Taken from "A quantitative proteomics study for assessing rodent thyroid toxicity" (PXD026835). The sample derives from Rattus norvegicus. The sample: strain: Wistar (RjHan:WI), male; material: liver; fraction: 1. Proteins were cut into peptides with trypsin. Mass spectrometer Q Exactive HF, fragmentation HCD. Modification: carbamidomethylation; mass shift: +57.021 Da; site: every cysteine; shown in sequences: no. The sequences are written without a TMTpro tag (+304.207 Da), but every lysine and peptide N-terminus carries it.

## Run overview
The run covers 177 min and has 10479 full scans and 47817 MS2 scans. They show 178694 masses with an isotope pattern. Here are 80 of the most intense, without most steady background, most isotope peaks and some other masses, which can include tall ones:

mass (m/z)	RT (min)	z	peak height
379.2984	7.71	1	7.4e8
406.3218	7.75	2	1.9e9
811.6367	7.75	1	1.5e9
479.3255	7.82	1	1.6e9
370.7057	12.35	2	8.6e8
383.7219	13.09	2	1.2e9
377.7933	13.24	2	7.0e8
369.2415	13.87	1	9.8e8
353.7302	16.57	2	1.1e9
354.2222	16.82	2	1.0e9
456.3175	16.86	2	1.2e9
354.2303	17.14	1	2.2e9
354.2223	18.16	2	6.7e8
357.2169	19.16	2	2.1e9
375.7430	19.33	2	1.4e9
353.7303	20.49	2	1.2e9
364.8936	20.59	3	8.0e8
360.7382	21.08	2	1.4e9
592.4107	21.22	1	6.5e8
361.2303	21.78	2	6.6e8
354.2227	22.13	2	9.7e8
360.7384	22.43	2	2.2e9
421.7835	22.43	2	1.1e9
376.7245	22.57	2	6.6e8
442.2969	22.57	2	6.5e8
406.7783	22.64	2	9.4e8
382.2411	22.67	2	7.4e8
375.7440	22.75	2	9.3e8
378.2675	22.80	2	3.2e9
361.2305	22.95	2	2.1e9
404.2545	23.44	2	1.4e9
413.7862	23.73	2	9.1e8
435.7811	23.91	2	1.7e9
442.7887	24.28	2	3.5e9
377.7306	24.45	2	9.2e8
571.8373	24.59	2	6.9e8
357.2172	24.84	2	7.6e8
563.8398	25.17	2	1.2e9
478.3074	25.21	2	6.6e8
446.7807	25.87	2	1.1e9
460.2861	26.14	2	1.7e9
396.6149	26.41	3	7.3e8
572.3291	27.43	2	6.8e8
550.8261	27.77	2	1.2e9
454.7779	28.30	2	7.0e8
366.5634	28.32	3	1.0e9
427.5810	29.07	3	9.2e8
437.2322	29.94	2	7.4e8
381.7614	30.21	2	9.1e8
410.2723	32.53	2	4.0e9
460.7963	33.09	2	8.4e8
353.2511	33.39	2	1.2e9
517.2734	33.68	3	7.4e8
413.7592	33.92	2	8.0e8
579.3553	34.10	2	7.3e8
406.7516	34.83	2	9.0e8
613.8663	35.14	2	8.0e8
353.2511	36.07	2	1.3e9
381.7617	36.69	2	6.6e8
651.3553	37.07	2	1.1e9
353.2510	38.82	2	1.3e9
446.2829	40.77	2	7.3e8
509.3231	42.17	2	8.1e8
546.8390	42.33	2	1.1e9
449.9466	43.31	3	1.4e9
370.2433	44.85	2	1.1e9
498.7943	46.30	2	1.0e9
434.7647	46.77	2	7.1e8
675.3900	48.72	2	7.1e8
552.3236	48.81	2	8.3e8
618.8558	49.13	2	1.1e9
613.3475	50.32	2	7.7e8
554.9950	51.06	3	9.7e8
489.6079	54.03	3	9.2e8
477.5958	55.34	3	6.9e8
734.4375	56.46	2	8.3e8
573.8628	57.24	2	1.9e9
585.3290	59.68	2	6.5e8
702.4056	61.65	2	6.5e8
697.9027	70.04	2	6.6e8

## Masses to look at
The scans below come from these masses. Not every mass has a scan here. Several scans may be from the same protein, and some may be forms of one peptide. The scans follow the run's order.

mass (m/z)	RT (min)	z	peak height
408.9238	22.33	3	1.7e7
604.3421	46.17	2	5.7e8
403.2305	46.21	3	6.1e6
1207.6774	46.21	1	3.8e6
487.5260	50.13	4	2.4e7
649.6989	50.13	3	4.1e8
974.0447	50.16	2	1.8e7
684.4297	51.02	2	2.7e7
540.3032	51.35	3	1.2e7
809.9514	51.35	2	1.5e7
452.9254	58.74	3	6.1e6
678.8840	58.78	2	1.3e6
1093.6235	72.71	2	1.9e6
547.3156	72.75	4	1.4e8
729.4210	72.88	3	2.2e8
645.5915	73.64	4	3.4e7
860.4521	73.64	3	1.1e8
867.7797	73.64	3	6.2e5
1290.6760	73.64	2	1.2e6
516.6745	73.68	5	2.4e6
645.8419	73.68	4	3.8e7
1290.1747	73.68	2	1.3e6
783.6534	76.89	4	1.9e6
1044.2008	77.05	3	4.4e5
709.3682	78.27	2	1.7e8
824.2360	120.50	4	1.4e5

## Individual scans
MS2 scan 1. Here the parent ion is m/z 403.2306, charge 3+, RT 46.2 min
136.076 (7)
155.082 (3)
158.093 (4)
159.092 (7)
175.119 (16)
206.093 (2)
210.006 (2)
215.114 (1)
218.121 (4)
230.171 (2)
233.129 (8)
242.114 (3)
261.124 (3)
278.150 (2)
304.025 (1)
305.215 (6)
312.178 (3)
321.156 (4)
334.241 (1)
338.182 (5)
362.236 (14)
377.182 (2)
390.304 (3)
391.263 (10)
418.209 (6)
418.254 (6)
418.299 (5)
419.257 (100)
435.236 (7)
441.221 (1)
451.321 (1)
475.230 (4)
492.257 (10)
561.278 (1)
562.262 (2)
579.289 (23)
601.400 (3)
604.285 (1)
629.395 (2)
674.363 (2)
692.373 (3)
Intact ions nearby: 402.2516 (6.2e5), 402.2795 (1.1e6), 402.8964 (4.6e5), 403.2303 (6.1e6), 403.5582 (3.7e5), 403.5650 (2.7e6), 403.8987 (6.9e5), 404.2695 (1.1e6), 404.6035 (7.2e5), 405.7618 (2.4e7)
Explained peaks: immonium Y = 136.076 | int GP = 155.082 | y1-NH3+ = 158.093 | y1+ = 175.119 | y3++ = 218.121 | int PY-CO = 233.129 | int SGP = 242.114 | int PY = 261.124 | tag ion = 305.215 | y2-NH3+ = 321.156 | a1+ = 334.241 | y2+ = 338.182 | b1+ = 362.236 | a2+ = 391.263 | y3-NH3+ = 418.209 | b2+ = 419.257 | y3+ = 435.236 | y4-NH3+ = 475.230 | y4+ = 492.257 | y5-H2O+ = 561.278 | y5-NH3+ = 562.262 | y5+ = 579.289 | a4+ = 601.400 | b4+ = 629.395 | y6-H2O+ = 674.363 | y6+ = 692.373
ID: GGPLSGPYR
Match probability: 99%

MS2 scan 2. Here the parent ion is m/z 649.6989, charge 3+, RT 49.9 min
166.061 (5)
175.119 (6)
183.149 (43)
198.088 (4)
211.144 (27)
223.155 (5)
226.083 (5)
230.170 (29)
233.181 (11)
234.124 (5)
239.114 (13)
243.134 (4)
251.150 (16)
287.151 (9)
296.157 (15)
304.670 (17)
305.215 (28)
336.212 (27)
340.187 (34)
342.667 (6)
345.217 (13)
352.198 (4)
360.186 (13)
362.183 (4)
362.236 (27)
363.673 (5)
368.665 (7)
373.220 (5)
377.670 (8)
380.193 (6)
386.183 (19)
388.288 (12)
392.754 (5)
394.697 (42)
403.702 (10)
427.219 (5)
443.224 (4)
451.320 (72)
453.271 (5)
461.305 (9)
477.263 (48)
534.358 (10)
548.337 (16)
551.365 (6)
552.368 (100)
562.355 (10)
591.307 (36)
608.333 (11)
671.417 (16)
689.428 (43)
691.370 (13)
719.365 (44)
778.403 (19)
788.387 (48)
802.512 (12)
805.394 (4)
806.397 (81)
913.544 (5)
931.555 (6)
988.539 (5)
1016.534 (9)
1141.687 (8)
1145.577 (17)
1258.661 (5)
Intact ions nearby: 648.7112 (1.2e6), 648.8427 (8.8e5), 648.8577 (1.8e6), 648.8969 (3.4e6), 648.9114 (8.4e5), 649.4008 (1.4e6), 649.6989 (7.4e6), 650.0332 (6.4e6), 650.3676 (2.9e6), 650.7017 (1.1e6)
Explained peaks: int PI-CO = 183.149 | int PI = 211.144 | int LH-CO = 223.155 | int HT = 239.114 | int IE = 243.134 | int LH = 251.150 | tag ion = 305.215 | y3-H2O++ = 336.212 | int PIE = 340.187 | y3++ = 345.217 | int LHT = 352.198 | int ELH-H2O = 362.183 | b1+ = 362.236 | int ELH = 380.193 | y4-H2O++ = 392.754 | int SPIE = 427.219 | y1+ = 451.320 | int PIEL = 453.271 | b2+ = 477.263 | y2-H2O+ = 534.358 | y2+ = 552.368 | b3+ = 591.307 | y3-H2O+ = 671.417 | y3+ = 689.428 | a4+ = 691.370 | b4+ = 719.365 | a5+ = 778.403 | b5-H2O+ = 788.387 | y4+ = 802.512 | b5+ = 806.397 | y5-H2O+ = 913.544 | y5+ = 931.555 | a7+ = 988.539 | b7+ = 1016.534 | y7+ = 1141.687 | b8+ = 1145.577 | b9+ = 1258.661
ID: GDNQSPIELHTK
Match probability: 99%

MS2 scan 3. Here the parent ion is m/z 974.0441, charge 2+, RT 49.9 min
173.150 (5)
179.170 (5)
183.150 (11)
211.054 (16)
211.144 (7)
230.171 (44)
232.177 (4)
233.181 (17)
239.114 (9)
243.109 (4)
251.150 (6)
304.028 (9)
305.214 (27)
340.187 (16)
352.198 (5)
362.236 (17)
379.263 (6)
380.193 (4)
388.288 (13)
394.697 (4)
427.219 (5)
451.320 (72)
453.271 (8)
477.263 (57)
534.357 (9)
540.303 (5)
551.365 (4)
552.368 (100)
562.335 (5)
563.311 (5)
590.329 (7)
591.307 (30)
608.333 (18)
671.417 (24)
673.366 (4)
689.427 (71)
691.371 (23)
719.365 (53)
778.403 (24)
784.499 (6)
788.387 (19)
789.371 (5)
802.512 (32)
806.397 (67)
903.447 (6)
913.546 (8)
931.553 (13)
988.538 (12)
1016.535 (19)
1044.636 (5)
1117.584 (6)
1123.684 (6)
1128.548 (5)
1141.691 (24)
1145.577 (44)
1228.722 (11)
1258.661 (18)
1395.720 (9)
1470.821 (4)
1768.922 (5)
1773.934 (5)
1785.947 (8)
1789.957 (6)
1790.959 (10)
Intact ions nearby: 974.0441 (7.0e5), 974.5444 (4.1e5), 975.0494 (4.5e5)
The same neutral mass as scan 2, in a different charge state and at about the same time. The peaks in common include scan 2's b8+, b9+, y1+, y2+, y3+, y4+, y5+ and y7+.
Explained peaks: int PI-CO = 183.150 | int PI = 211.144 | int HT = 239.114 | int NQ = 243.109 | int LH = 251.150 | tag ion = 305.214 | int PIE = 340.187 | int LHT = 352.198 | b1+ = 362.236 | int ELH = 380.193 | int SPIE = 427.219 | y1+ = 451.320 | int PIEL = 453.271 | b2+ = 477.263 | y2-H2O+ = 534.357 | y2+ = 552.368 | a3+ = 563.311 | int PIELH = 590.329 | b3+ = 591.307 | y3-H2O+ = 671.417 | y3+ = 689.427 | a4+ = 691.371 | b4+ = 719.365 | a5+ = 778.403 | y4-H2O+ = 784.499 | b5-H2O+ = 788.387 | b5-NH3+ = 789.371 | y4+ = 802.512 | b5+ = 806.397 | b6+ = 903.447 | y5-H2O+ = 913.546 | y5+ = 931.553 | a7+ = 988.538 | b7+ = 1016.535 | y6+ = 1044.636 | a8+ = 1117.584 | y7-H2O+ = 1123.684 | b8-NH3+ = 1128.548 | y7+ = 1141.691 | b8+ = 1145.577 | y8+ = 1228.722 | b9+ = 1258.661 | b10+ = 1395.720 | y10+ = 1470.821
ID: GDNQSPIELHTK
Match probability: 99%

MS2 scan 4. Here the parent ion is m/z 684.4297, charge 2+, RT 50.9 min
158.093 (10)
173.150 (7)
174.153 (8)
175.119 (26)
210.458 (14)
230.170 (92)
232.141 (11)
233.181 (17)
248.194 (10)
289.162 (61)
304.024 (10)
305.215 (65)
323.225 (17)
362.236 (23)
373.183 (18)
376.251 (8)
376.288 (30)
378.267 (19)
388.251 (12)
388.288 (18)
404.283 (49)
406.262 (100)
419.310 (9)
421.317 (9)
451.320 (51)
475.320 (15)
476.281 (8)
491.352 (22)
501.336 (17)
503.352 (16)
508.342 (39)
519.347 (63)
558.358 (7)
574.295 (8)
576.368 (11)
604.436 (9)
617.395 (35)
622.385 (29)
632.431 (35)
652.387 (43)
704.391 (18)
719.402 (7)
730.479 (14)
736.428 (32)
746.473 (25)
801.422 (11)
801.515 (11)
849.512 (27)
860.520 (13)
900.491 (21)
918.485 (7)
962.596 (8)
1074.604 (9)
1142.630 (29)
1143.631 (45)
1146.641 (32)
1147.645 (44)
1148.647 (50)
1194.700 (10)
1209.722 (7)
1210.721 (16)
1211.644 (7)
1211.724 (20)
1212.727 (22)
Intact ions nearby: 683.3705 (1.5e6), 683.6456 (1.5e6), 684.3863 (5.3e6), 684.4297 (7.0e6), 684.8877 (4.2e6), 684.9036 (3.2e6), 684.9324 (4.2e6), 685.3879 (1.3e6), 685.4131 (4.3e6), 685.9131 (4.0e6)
Explained peaks: tag ion = 305.215 | a1+ = 378.267 | b1+ = 406.262 | y1+ = 451.320 | a2+ = 491.352 | b2-H2O+ = 501.336 | y2+ = 508.342 | b2+ = 519.347 | a3+ = 604.436 | y3+ = 622.385 | b3+ = 632.431 | y4-NH3+ = 719.402 | y4+ = 736.428 | b4+ = 746.473 | y5+ = 849.512 | b5+ = 860.520 | y6+ = 962.596
ID: TILNNGK
Match probability: 99%

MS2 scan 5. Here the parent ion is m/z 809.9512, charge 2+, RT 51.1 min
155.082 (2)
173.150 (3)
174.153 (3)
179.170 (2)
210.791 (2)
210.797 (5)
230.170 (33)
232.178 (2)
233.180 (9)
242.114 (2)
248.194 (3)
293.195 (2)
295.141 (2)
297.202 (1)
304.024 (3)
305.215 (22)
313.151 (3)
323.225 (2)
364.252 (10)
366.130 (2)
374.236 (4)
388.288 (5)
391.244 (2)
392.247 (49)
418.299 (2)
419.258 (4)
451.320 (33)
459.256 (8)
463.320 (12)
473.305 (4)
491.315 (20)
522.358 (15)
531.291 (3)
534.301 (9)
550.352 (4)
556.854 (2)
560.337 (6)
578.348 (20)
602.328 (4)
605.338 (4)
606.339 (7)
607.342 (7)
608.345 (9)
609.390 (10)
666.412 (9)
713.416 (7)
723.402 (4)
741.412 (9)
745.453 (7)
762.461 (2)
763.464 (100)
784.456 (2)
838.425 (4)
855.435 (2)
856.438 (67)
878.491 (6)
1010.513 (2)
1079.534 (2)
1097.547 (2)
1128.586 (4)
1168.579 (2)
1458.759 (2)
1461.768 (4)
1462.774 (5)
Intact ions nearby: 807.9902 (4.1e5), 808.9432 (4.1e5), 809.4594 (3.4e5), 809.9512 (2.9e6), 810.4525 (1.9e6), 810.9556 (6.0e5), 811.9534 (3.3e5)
Explained peaks: int PG = 155.082 | int PGS = 242.114 | tag ion = 305.215 | int PGSA = 313.151 | a1+ = 364.252 | int SYD = 366.130 | b1+ = 392.247 | y1+ = 451.320 | a2+ = 463.320 | b2-H2O+ = 473.305 | b2+ = 491.315 | y2+ = 522.358 | a3+ = 550.352 | b3-H2O+ = 560.337 | b3+ = 578.348 | y3+ = 609.390 | y4+ = 666.412 | a4+ = 713.416 | b4-H2O+ = 723.402 | b4+ = 741.412 | y5-H2O+ = 745.453 | y5+ = 763.464 | b5-H2O+ = 838.425 | b5+ = 856.438 | y6+ = 878.491 | b7+ = 1010.513 | b8-H2O+ = 1079.534 | b8+ = 1097.547 | y8+ = 1128.586 | b9+ = 1168.579
ID: SVSYDPGSAK
Match probability: 99%

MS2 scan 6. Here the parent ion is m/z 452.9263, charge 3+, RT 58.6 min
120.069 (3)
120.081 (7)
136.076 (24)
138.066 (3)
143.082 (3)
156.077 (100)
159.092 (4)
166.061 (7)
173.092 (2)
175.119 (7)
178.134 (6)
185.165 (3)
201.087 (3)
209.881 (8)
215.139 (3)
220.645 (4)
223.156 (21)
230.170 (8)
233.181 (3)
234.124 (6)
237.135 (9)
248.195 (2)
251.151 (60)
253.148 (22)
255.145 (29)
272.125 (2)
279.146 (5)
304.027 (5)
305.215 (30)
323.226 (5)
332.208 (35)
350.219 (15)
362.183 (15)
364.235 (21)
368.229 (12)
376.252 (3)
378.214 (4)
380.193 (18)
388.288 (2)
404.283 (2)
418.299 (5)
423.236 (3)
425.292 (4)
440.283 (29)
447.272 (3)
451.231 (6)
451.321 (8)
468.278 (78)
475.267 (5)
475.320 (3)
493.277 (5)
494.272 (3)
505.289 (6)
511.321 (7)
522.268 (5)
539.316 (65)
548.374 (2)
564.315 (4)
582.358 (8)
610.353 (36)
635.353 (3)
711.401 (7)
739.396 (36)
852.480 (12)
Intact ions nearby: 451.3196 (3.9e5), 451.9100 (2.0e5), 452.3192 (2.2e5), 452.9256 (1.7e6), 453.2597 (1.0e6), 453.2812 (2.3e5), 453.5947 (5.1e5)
Explained peaks: immonium Y = 136.076 | y1-H2O+ = 138.066 | int AA = 143.082 | y1+ = 156.077 | int AE-CO = 173.092 | int AE = 201.087 | int LH-CO = 223.156 | y2-H2O+ = 237.135 | int LH = 251.151 | y4++ = 253.148 | y2+ = 255.145 | int AAE = 272.125 | tag ion = 305.215 | y3-H2O+ = 350.219 | int ELH-H2O = 362.183 | int LHL = 364.235 | y3+ = 368.229 | int ELH = 380.193 | a1+ = 440.283 | int AELH = 451.231 | b1+ = 468.278 | int ELHL = 493.277 | y4+ = 505.289 | a2+ = 511.321 | b2+ = 539.316 | a3+ = 582.358 | b3+ = 610.353 | a4+ = 711.401 | b4+ = 739.396 | b5+ = 852.480
ID: YAAELHLVH
Match probability: 99%

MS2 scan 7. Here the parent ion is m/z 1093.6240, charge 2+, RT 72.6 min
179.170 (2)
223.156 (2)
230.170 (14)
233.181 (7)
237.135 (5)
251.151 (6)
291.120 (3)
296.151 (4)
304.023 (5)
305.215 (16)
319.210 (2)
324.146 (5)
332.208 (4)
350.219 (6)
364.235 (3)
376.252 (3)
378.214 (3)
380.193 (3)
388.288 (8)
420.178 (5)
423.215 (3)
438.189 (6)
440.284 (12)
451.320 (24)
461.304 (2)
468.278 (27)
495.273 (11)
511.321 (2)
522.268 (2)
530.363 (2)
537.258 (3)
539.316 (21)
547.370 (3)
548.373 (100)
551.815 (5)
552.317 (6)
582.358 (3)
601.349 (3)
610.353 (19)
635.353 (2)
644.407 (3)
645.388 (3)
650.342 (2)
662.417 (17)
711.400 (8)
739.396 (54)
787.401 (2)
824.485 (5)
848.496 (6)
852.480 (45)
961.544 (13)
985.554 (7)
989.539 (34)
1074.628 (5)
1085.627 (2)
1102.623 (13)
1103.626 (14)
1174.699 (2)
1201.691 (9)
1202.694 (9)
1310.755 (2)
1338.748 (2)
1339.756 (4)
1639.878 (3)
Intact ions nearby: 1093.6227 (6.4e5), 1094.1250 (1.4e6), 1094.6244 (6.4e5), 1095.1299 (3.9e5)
Compared with scan 6, the neutral mass is about 829.48 Da heavier. Shared peaks include scan 6's b1+, b2+, b3+, b4+ and b5+. Moved by the same mass: that scan's y1+ to 985.554 (y5+ here).
Explained peaks: int LH-CO = 223.156 | int VH = 237.135 | int LH = 251.151 | int HW-CO = 296.151 | tag ion = 305.215 | int HW = 324.146 | int HLV = 350.219 | int LHL = 364.235 | int ELH = 380.193 | int VHW = 423.215 | int HWN = 438.189 | a1+ = 440.284 | y1+ = 451.320 | b1+ = 468.278 | b6++ = 495.273 | a2+ = 511.321 | y2-H2O+ = 530.363 | int VHWN = 537.258 | b2+ = 539.316 | y2+ = 548.373 | b7++ = 551.815 | b7++ isotope = 552.317 | a3+ = 582.358 | b8++ = 601.349 | b3+ = 610.353 | y3-H2O+ = 644.407 | y3-NH3+ = 645.388 | y3+ = 662.417 | a4+ = 711.400 | b4+ = 739.396 | a5+ = 824.485 | y4+ = 848.496 | b5+ = 852.480 | a6+ = 961.544 | y5+ = 985.554 | b6+ = 989.539 | a7+ = 1074.628 | b7+ = 1102.623 | b7+ isotope = 1103.626 | b8+ = 1201.691 | b8+ isotope = 1202.694 | a9+ = 1310.755 | b9+ = 1338.748
ID: YAAELHLVHWNPK
Match probability: 99%

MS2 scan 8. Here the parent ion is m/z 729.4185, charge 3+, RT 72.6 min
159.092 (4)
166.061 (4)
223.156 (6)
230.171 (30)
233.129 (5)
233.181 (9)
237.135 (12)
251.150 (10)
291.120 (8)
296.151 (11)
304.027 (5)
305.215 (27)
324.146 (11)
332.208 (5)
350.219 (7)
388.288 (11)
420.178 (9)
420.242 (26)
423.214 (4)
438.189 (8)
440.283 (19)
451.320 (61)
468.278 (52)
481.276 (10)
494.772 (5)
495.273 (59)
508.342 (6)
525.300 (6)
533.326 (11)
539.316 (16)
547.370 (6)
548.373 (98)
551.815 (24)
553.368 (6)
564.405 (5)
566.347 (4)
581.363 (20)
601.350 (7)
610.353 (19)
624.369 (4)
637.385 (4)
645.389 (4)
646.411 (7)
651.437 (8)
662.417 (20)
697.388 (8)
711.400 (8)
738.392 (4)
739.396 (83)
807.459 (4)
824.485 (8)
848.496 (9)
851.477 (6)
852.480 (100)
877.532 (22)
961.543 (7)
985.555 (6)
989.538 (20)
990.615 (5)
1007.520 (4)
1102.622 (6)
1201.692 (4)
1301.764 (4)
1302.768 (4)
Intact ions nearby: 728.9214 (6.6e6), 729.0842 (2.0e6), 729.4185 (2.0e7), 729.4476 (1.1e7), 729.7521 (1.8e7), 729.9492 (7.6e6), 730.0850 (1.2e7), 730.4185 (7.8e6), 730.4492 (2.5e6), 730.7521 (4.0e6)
Same neutral mass as scan 7, at another charge and at about the same time. Shared peaks include scan 7's b7++, b8+, b8++, y1+, y2+, y3+, y4+ and y5+.
Explained peaks: immonium W = 159.092 | int LH-CO = 223.156 | int VH = 237.135 | int LH = 251.150 | int HW-CO = 296.151 | tag ion = 305.215 | int HW = 324.146 | int HLV = 350.219 | int VHW = 423.214 | int HWN = 438.189 | a1+ = 440.283 | y1+ = 451.320 | b1+ = 468.278 | b6++ = 495.273 | b2+ = 539.316 | y2+ = 548.373 | b7++ = 551.815 | b8++ = 601.350 | b3+ = 610.353 | y3-NH3+ = 645.389 | y3+ = 662.417 | a4+ = 711.400 | b4+ = 739.396 | a5+ = 824.485 | y4+ = 848.496 | y12-NH3++ = 851.477 | b5+ = 852.480 | a6+ = 961.543 | y5+ = 985.555 | b6+ = 989.538 | b7+ = 1102.622 | b8+ = 1201.692
ID: YAAELHLVHWNPK
Match probability: 99%
Probable co-eluting peptide: YLPESLK (2+), giving y2+ = 564.405 | b2+ = 581.363 | y3+ = 651.437 | b4+ = 807.459 | y5+ = 877.532 | y6+ = 990.615

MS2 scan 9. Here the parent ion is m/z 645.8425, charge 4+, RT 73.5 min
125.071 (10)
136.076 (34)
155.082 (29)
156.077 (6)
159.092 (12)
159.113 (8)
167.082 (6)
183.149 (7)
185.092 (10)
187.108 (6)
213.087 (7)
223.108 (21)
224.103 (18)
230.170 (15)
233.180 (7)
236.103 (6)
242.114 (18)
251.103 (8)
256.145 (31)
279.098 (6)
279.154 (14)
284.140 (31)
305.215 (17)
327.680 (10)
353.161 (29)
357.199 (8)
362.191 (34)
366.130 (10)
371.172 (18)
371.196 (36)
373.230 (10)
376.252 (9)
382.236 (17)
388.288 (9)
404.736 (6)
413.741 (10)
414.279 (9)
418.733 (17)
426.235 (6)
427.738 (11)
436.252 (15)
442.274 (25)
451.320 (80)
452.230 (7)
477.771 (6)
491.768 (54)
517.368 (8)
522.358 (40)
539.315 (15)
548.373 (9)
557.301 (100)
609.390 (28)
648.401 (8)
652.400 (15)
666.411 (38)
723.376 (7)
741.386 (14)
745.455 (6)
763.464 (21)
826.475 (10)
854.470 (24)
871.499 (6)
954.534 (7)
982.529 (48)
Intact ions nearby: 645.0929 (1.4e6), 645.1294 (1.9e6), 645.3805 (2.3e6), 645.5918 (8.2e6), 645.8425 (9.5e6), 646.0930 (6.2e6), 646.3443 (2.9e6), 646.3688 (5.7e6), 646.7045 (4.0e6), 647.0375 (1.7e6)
Explained peaks: immonium Y = 136.076 | int PG = 155.082 | immonium W = 159.092 | int SV-CO = 159.113 | int PS-H2O = 167.082 | int PS = 185.092 | int SV = 187.108 | int DP = 213.087 | int SY-CO = 223.108 | int PGS-H2O = 224.103 | int PGS = 242.114 | int SY = 251.103 | int PW-CO = 256.145 | int YD = 279.098 | b2++ = 279.154 | int PW = 284.140 | tag ion = 305.215 | b3++ = 327.680 | int PWS-H2O = 353.161 | b4-H2O++ = 362.191 | int SYD = 366.130 | int PWS = 371.172 | b4++ = 371.196 | y5-H2O++ = 373.230 | y5++ = 382.236 | a1+ = 414.279 | b5-H2O++ = 418.733 | int PSLQ = 426.235 | b5++ = 427.738 | b1+ = 442.274 | y1+ = 451.320 | b6++ = 491.768 | y2+ = 522.358 | b2+ = 557.301 | y3+ = 609.390 | y4-H2O+ = 648.401 | y4+ = 666.411 | b4-H2O+ = 723.376 | b4+ = 741.386 | y5-H2O+ = 745.455 | y5+ = 763.464 | a5+ = 826.475 | b5+ = 854.470 | a6+ = 954.534 | b6+ = 982.529
ID: HDPSLQPWSVSYDPGSAK at M+1
Match probability: 99%

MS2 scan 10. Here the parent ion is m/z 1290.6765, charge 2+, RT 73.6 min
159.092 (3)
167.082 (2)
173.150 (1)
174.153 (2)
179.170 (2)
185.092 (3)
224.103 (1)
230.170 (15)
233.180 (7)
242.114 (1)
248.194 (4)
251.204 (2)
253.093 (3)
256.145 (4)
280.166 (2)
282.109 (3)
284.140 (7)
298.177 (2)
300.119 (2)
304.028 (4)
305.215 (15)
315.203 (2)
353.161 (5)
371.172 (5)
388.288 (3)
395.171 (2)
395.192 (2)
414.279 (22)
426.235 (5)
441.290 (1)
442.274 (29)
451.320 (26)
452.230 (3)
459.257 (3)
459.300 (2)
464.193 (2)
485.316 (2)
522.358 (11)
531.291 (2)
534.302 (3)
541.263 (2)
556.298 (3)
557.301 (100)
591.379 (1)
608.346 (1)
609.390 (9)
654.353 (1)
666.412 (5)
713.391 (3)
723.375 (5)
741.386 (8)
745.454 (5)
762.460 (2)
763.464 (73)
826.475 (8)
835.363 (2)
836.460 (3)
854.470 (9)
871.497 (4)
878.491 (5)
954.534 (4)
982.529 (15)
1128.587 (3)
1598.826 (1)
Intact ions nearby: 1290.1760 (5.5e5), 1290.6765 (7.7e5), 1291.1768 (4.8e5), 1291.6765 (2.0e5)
Explained peaks: immonium W = 159.092 | int PS-H2O = 167.082 | int PS = 185.092 | int PGS-H2O = 224.103 | int PGS = 242.114 | int PW-CO = 256.145 | int PSL-H2O = 280.166 | int DPS-H2O = 282.109 | int PW = 284.140 | int PSL = 298.177 | int DPS = 300.119 | tag ion = 305.215 | int PWS-H2O = 353.161 | int PWS = 371.172 | a1+ = 414.279 | int PSLQ = 426.235 | b1+ = 442.274 | y1+ = 451.320 | y2+ = 522.358 | b2+ = 557.301 | y3-H2O+ = 591.379 | y3+ = 609.390 | b3+ = 654.353 | y4+ = 666.412 | a4+ = 713.391 | b4-H2O+ = 723.375 | b4+ = 741.386 | y5-H2O+ = 745.454 | y5+ = 763.464 | a5+ = 826.475 | b5-H2O+ = 836.460 | b5+ = 854.470 | y6+ = 878.491 | a6+ = 954.534 | b6+ = 982.529 | y8+ = 1128.587
ID: HDPSLQPWSVSYDPGSAK at M+1
Match probability: 99%

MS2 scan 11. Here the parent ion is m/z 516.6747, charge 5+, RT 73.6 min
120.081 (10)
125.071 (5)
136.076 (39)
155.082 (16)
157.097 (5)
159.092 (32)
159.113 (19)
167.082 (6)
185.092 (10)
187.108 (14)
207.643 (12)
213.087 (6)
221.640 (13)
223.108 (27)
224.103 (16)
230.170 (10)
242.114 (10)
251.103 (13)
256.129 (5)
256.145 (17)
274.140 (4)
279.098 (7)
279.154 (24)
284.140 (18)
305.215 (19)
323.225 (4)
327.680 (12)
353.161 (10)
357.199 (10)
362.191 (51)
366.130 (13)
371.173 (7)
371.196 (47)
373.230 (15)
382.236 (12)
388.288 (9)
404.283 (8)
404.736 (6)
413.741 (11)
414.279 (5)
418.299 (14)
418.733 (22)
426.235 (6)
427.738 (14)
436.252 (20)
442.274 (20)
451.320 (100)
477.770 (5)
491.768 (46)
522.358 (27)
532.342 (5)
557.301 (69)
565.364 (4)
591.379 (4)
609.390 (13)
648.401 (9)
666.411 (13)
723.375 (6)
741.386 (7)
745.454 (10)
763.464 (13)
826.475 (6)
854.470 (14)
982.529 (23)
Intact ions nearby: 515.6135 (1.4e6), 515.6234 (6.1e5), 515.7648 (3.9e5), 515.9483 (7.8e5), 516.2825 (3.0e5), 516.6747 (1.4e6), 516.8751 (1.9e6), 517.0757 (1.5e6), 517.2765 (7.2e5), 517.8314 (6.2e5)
Relative to scan 5, the neutral mass is about 960.45 Da heavier. Shared peaks include that scan's y1+, y2+, y3+, y4+ and y5+.
Explained peaks: immonium Y = 136.076 | int PG = 155.082 | int PS-CO = 157.097 | immonium W = 159.092 | int SV-CO = 159.113 | int PS-H2O = 167.082 | int PS = 185.092 | int SV = 187.108 | int DP = 213.087 | b1++ = 221.640 | int SY-CO = 223.108 | int PGS-H2O = 224.103 | int PGS = 242.114 | int SY = 251.103 | int SVS-H2O = 256.129 | int PW-CO = 256.145 | int SVS = 274.140 | int YD = 279.098 | b2++ = 279.154 | int PW = 284.140 | tag ion = 305.215 | b3++ = 327.680 | int PWS-H2O = 353.161 | b4-H2O++ = 362.191 | int SYD = 366.130 | int PWS = 371.173 | b4++ = 371.196 | y5-H2O++ = 373.230 | y5++ = 382.236 | a1+ = 414.279 | b5-H2O++ = 418.733 | int PSLQ = 426.235 | b5++ = 427.738 | b1+ = 442.274 | y1+ = 451.320 | b6++ = 491.768 | y2+ = 522.358 | b2+ = 557.301 | y3-H2O+ = 591.379 | y3+ = 609.390 | y4-H2O+ = 648.401 | y4+ = 666.411 | b4-H2O+ = 723.375 | b4+ = 741.386 | y5-H2O+ = 745.454 | y5+ = 763.464 | a5+ = 826.475 | b5+ = 854.470 | b6+ = 982.529
ID: HDPSLQPWSVSYDPGSAK
Match probability: 99%

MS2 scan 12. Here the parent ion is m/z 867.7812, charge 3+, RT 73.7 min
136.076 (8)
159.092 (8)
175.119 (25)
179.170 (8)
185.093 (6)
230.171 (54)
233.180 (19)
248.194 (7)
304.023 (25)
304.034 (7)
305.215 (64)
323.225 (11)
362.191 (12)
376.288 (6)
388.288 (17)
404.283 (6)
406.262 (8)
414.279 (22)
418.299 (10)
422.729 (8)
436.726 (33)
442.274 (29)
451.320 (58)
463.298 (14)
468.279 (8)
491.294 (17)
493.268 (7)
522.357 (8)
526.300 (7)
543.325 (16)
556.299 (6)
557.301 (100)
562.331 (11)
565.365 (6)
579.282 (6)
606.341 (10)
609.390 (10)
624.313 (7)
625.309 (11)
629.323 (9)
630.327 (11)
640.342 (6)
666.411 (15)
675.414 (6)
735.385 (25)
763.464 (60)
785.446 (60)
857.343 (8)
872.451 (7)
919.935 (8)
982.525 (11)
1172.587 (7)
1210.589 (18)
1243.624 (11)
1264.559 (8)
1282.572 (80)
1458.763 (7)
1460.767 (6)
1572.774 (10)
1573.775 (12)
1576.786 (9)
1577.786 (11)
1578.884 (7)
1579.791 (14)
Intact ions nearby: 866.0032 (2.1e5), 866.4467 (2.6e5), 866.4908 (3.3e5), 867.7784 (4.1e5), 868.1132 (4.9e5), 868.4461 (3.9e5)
Explained peaks: immonium Y = 136.076 | immonium W = 159.092 | tag ion = 305.215 | b4-H2O++ = 362.191 | a1+ = 414.279 | b1+ = 442.274 | y1+ = 451.320 | y2+ = 522.357 | b2+ = 557.301 | y3+ = 609.390 | y4+ = 666.411 | y5+ = 763.464 | b13++ = 919.935 | b6+ = 982.525
ID: HDPSLQPWSVSYDPGSAK with a sodium ion in place of a proton (+21.982 Da) (unlocalised)
Match probability: 40%
Alternative assignments: anything else 60%

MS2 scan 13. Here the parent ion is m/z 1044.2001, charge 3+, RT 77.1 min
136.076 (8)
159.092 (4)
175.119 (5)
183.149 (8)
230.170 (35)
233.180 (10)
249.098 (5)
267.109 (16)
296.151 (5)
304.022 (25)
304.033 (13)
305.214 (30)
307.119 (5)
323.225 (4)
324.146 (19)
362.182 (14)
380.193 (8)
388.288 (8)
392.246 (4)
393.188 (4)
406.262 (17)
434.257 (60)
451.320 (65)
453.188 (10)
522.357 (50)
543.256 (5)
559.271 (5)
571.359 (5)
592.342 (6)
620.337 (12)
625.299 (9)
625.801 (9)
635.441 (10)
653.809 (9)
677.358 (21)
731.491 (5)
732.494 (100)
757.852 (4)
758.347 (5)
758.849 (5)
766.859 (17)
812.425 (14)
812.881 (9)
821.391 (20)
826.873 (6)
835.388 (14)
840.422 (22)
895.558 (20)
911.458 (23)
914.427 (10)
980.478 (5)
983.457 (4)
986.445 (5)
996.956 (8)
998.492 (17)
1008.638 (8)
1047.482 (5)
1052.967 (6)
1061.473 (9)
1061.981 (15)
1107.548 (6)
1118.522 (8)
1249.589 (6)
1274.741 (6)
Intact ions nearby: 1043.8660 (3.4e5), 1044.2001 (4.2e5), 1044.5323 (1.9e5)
Explained peaks: immonium Y = 136.076 | immonium W = 159.092 | int EH-H2O = 249.098 | int EH = 267.109 | int HW-CO = 296.151 | tag ion = 305.214 | int HW = 324.146 | int HEL-H2O = 362.182 | int HEL = 380.193 | a1+ = 406.262 | b1+ = 434.257 | y1+ = 451.320 | int EHW = 453.188 | y2+ = 522.357 | int HELY = 543.256 | b7-H2O++ = 559.271 | a2+ = 592.342 | b2+ = 620.337 | b8++ = 625.299 | b8++ isotope = 625.801 | y3+ = 635.441 | b9++ = 653.809 | b3+ = 677.358 | y4+ = 732.494 | b11-H2O++ = 757.852 | b11-NH3++ = 758.347 | b11-NH3++ isotope = 758.849 | b11++ = 766.859 | a4+ = 812.425 | b12-NH3++ = 826.873 | b12++ = 835.388 | b4+ = 840.422 | y5+ = 895.558 | b5+ = 911.458 | b6-H2O+ = 980.478 | b14++ = 996.956 | b6+ = 998.492 | y6+ = 1008.638 | b15-NH3++ = 1052.967 | b15++ = 1061.473 | b15++ isotope = 1061.981 | b8+ = 1249.589 | y8+ = 1274.741
ID: EWGYASHNGPEHWHELYPIAK at M+1
Match probability: 99%

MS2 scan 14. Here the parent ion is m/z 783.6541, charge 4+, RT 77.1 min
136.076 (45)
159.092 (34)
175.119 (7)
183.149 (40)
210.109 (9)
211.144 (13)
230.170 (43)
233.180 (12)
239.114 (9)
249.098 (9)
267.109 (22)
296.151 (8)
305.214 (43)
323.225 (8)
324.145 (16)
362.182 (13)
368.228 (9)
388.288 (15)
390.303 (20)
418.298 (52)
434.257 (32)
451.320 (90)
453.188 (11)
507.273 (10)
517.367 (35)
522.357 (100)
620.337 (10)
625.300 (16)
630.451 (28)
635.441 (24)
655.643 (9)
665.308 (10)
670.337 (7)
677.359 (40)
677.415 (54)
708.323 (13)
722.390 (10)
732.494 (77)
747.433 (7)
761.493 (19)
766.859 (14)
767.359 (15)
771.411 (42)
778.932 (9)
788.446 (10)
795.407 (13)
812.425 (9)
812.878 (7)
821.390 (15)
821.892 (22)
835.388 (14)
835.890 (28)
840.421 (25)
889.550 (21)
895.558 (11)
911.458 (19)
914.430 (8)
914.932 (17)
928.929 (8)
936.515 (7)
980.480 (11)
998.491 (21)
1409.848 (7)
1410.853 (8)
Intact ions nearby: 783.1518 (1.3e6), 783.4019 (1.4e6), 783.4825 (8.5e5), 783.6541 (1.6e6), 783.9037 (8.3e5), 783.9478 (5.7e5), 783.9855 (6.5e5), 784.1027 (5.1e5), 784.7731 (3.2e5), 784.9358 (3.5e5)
Explained peaks: immonium Y = 136.076 | immonium W = 159.092 | int PI-CO = 183.149 | int PI = 211.144 | int EH-CO = 239.114 | int EH-H2O = 249.098 | int EH = 267.109 | int HW-CO = 296.151 | tag ion = 305.214 | int HW = 324.145 | b1+ = 434.257 | y1+ = 451.320 | int EHW = 453.188 | y2+ = 522.357 | b2+ = 620.337 | b8++ = 625.300 | y3+ = 635.441 | b3+ = 677.359 | y4+ = 732.494 | b11++ = 766.859 | b11++ isotope = 767.359 | a4+ = 812.425 | b12++ = 835.388 | b12++ isotope = 835.890 | b4+ = 840.421 | y5+ = 895.558 | b5+ = 911.458 | b6-H2O+ = 980.480 | b6+ = 998.491
ID: EWGYASHNGPEHWHELYPIAK at M+2
Match probability: 99%

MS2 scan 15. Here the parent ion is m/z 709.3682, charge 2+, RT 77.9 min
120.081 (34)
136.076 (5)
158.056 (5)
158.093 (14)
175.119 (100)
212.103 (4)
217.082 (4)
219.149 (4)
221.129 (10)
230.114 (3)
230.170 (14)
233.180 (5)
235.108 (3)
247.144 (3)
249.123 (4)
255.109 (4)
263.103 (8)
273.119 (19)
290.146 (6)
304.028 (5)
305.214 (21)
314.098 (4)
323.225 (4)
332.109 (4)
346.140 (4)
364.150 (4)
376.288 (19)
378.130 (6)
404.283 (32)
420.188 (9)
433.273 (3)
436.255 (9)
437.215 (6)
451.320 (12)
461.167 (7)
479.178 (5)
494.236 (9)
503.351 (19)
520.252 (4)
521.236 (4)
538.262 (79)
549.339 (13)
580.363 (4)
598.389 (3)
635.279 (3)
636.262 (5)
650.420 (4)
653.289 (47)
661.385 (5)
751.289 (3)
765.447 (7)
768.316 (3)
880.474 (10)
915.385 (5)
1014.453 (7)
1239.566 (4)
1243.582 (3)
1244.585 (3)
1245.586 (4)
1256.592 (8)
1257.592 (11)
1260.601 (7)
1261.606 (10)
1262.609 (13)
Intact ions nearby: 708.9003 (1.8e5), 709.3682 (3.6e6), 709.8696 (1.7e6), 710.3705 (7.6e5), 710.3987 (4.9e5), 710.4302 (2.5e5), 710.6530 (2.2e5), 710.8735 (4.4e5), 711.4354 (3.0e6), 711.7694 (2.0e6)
Explained peaks: immonium F = 120.081 | y1-NH3+ = 158.093 | y1+ = 175.119 | int DT = 217.082 | int VF-CO = 219.149 | int TF-CO = 221.129 | int FD-CO = 235.108 | int VF = 247.144 | int TF = 249.123 | int FD = 263.103 | y2-NH3+ = 273.119 | y2+ = 290.146 | tag ion = 305.214 | int DDT-H2O = 314.098 | int DDT = 332.109 | int DTF-H2O = 346.140 | int DTF = 364.150 | a1+ = 376.288 | int FDD = 378.130 | b1+ = 404.283 | y3-NH3+ = 420.188 | y3+ = 437.215 | int FDDT = 479.178 | b2+ = 503.351 | y4-H2O+ = 520.252 | y4-NH3+ = 521.236 | y4+ = 538.262 | y5-H2O+ = 635.279 | y5-NH3+ = 636.262 | b3+ = 650.420 | y5+ = 653.289 | y6-NH3+ = 751.289 | b4+ = 765.447 | y6+ = 768.316 | b5+ = 880.474 | y7+ = 915.385 | y8+ = 1014.453
ID: VVFDDTFDR
Match probability: 99%

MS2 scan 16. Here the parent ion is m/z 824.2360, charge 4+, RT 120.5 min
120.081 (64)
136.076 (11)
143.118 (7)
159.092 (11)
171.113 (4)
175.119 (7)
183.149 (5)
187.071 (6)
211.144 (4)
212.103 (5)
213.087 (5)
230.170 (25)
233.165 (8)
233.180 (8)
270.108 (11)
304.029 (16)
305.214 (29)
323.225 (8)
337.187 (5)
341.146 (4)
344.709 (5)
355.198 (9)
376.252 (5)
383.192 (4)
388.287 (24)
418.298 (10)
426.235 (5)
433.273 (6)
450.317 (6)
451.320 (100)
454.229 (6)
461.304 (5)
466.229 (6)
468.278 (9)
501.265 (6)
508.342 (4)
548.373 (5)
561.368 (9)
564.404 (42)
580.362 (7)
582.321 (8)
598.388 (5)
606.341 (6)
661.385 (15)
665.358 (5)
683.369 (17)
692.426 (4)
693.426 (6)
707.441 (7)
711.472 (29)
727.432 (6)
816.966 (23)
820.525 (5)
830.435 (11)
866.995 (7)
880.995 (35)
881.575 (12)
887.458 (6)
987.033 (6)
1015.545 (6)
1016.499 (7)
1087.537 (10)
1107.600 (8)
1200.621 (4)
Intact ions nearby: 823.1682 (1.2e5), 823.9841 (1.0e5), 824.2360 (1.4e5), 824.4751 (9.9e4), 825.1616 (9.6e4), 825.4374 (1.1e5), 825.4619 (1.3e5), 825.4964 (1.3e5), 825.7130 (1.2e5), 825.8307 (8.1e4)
Explained peaks: immonium F = 120.081 | immonium Y = 136.076 | int GI-CO = 143.118 | int GI = 171.113 | int GE = 187.071 | int PD = 213.087 | int PDG = 270.108 | tag ion = 305.214 | int QPD = 341.146 | int PDGI = 383.192 | y1+ = 451.320 | int PDGIA = 454.229 | b1+ = 468.278 | int KQ = 561.368 | y2+ = 564.404 | b2+ = 582.321 | b3-H2O+ = 665.358 | b3+ = 683.369 | y3+ = 711.472 | b9++ = 816.966 | b4+ = 830.435 | b10++ = 880.995 | y5+ = 881.575 | b5+ = 887.458 | b12++ = 987.033 | b13++ = 1015.545 | b6+ = 1016.499 | b7+ = 1087.537 | b15++ = 1107.600 | b8+ = 1200.621
ID: YNTFGEALKQPDGIAVVGIFLK at M+1
Match probability: 99%

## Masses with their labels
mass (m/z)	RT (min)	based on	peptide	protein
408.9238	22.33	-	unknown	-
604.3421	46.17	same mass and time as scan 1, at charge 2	GGPLSGPYR	Ca3
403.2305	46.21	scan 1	GGPLSGPYR	Ca3
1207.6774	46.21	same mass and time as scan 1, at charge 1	GGPLSGPYR	Ca3
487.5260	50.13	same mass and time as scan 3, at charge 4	GDNQSPIELHTK	Ca3
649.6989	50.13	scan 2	GDNQSPIELHTK	Ca3
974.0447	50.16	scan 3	GDNQSPIELHTK	Ca3
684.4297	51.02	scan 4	TILNNGK	Ca3
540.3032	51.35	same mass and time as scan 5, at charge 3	SVSYDPGSAK	Ca3
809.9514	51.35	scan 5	SVSYDPGSAK	Ca3
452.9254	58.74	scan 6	YAAELHLVH	Ca3 (or a close relative)
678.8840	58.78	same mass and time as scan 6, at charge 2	YAAELHLVH	Ca3 (or a close relative)
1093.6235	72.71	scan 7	YAAELHLVHWNPK	Ca3
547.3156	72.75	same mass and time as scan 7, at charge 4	YAAELHLVHWNPK	Ca3
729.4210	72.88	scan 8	YAAELHLVHWNPK	Ca3
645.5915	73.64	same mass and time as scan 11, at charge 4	HDPSLQPWSVSYDPGSAK	Ca3
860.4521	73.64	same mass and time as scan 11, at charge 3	HDPSLQPWSVSYDPGSAK	Ca3
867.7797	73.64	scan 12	HDPSLQPWSVSYDPGSAK with a sodium ion in place of a proton (+21.982 Da); the site is not settled (only a guess)	Ca3, if the peptide is right
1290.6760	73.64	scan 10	HDPSLQPWSVSYDPGSAK at M+1	Ca3
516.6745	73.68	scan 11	HDPSLQPWSVSYDPGSAK	Ca3
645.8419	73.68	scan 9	HDPSLQPWSVSYDPGSAK at M+1	Ca3
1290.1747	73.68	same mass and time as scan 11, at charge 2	HDPSLQPWSVSYDPGSAK	Ca3
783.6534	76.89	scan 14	EWGYASHNGPEHWHELYPIAK at M+2	Ca3
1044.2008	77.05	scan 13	EWGYASHNGPEHWHELYPIAK at M+1	Ca3
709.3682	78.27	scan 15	VVFDDTFDR	Ca3
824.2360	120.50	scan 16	YNTFGEALKQPDGIAVVGIFLK at M+1	Ca3

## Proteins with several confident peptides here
- Scans 1, 2, 3, 4, 5, 6, 7, 8, 9, 10, 11, 13, 14, 15 and 16: 10 peptides of Carbonic anhydrase 3 (Ca3, P14141). These scans cover residues 4-36, 40-64, 68-76, 81-89 and 114-148 of its 260 residues. 1 of the peptides could also come from a close relative. Scan 12 may belong here too.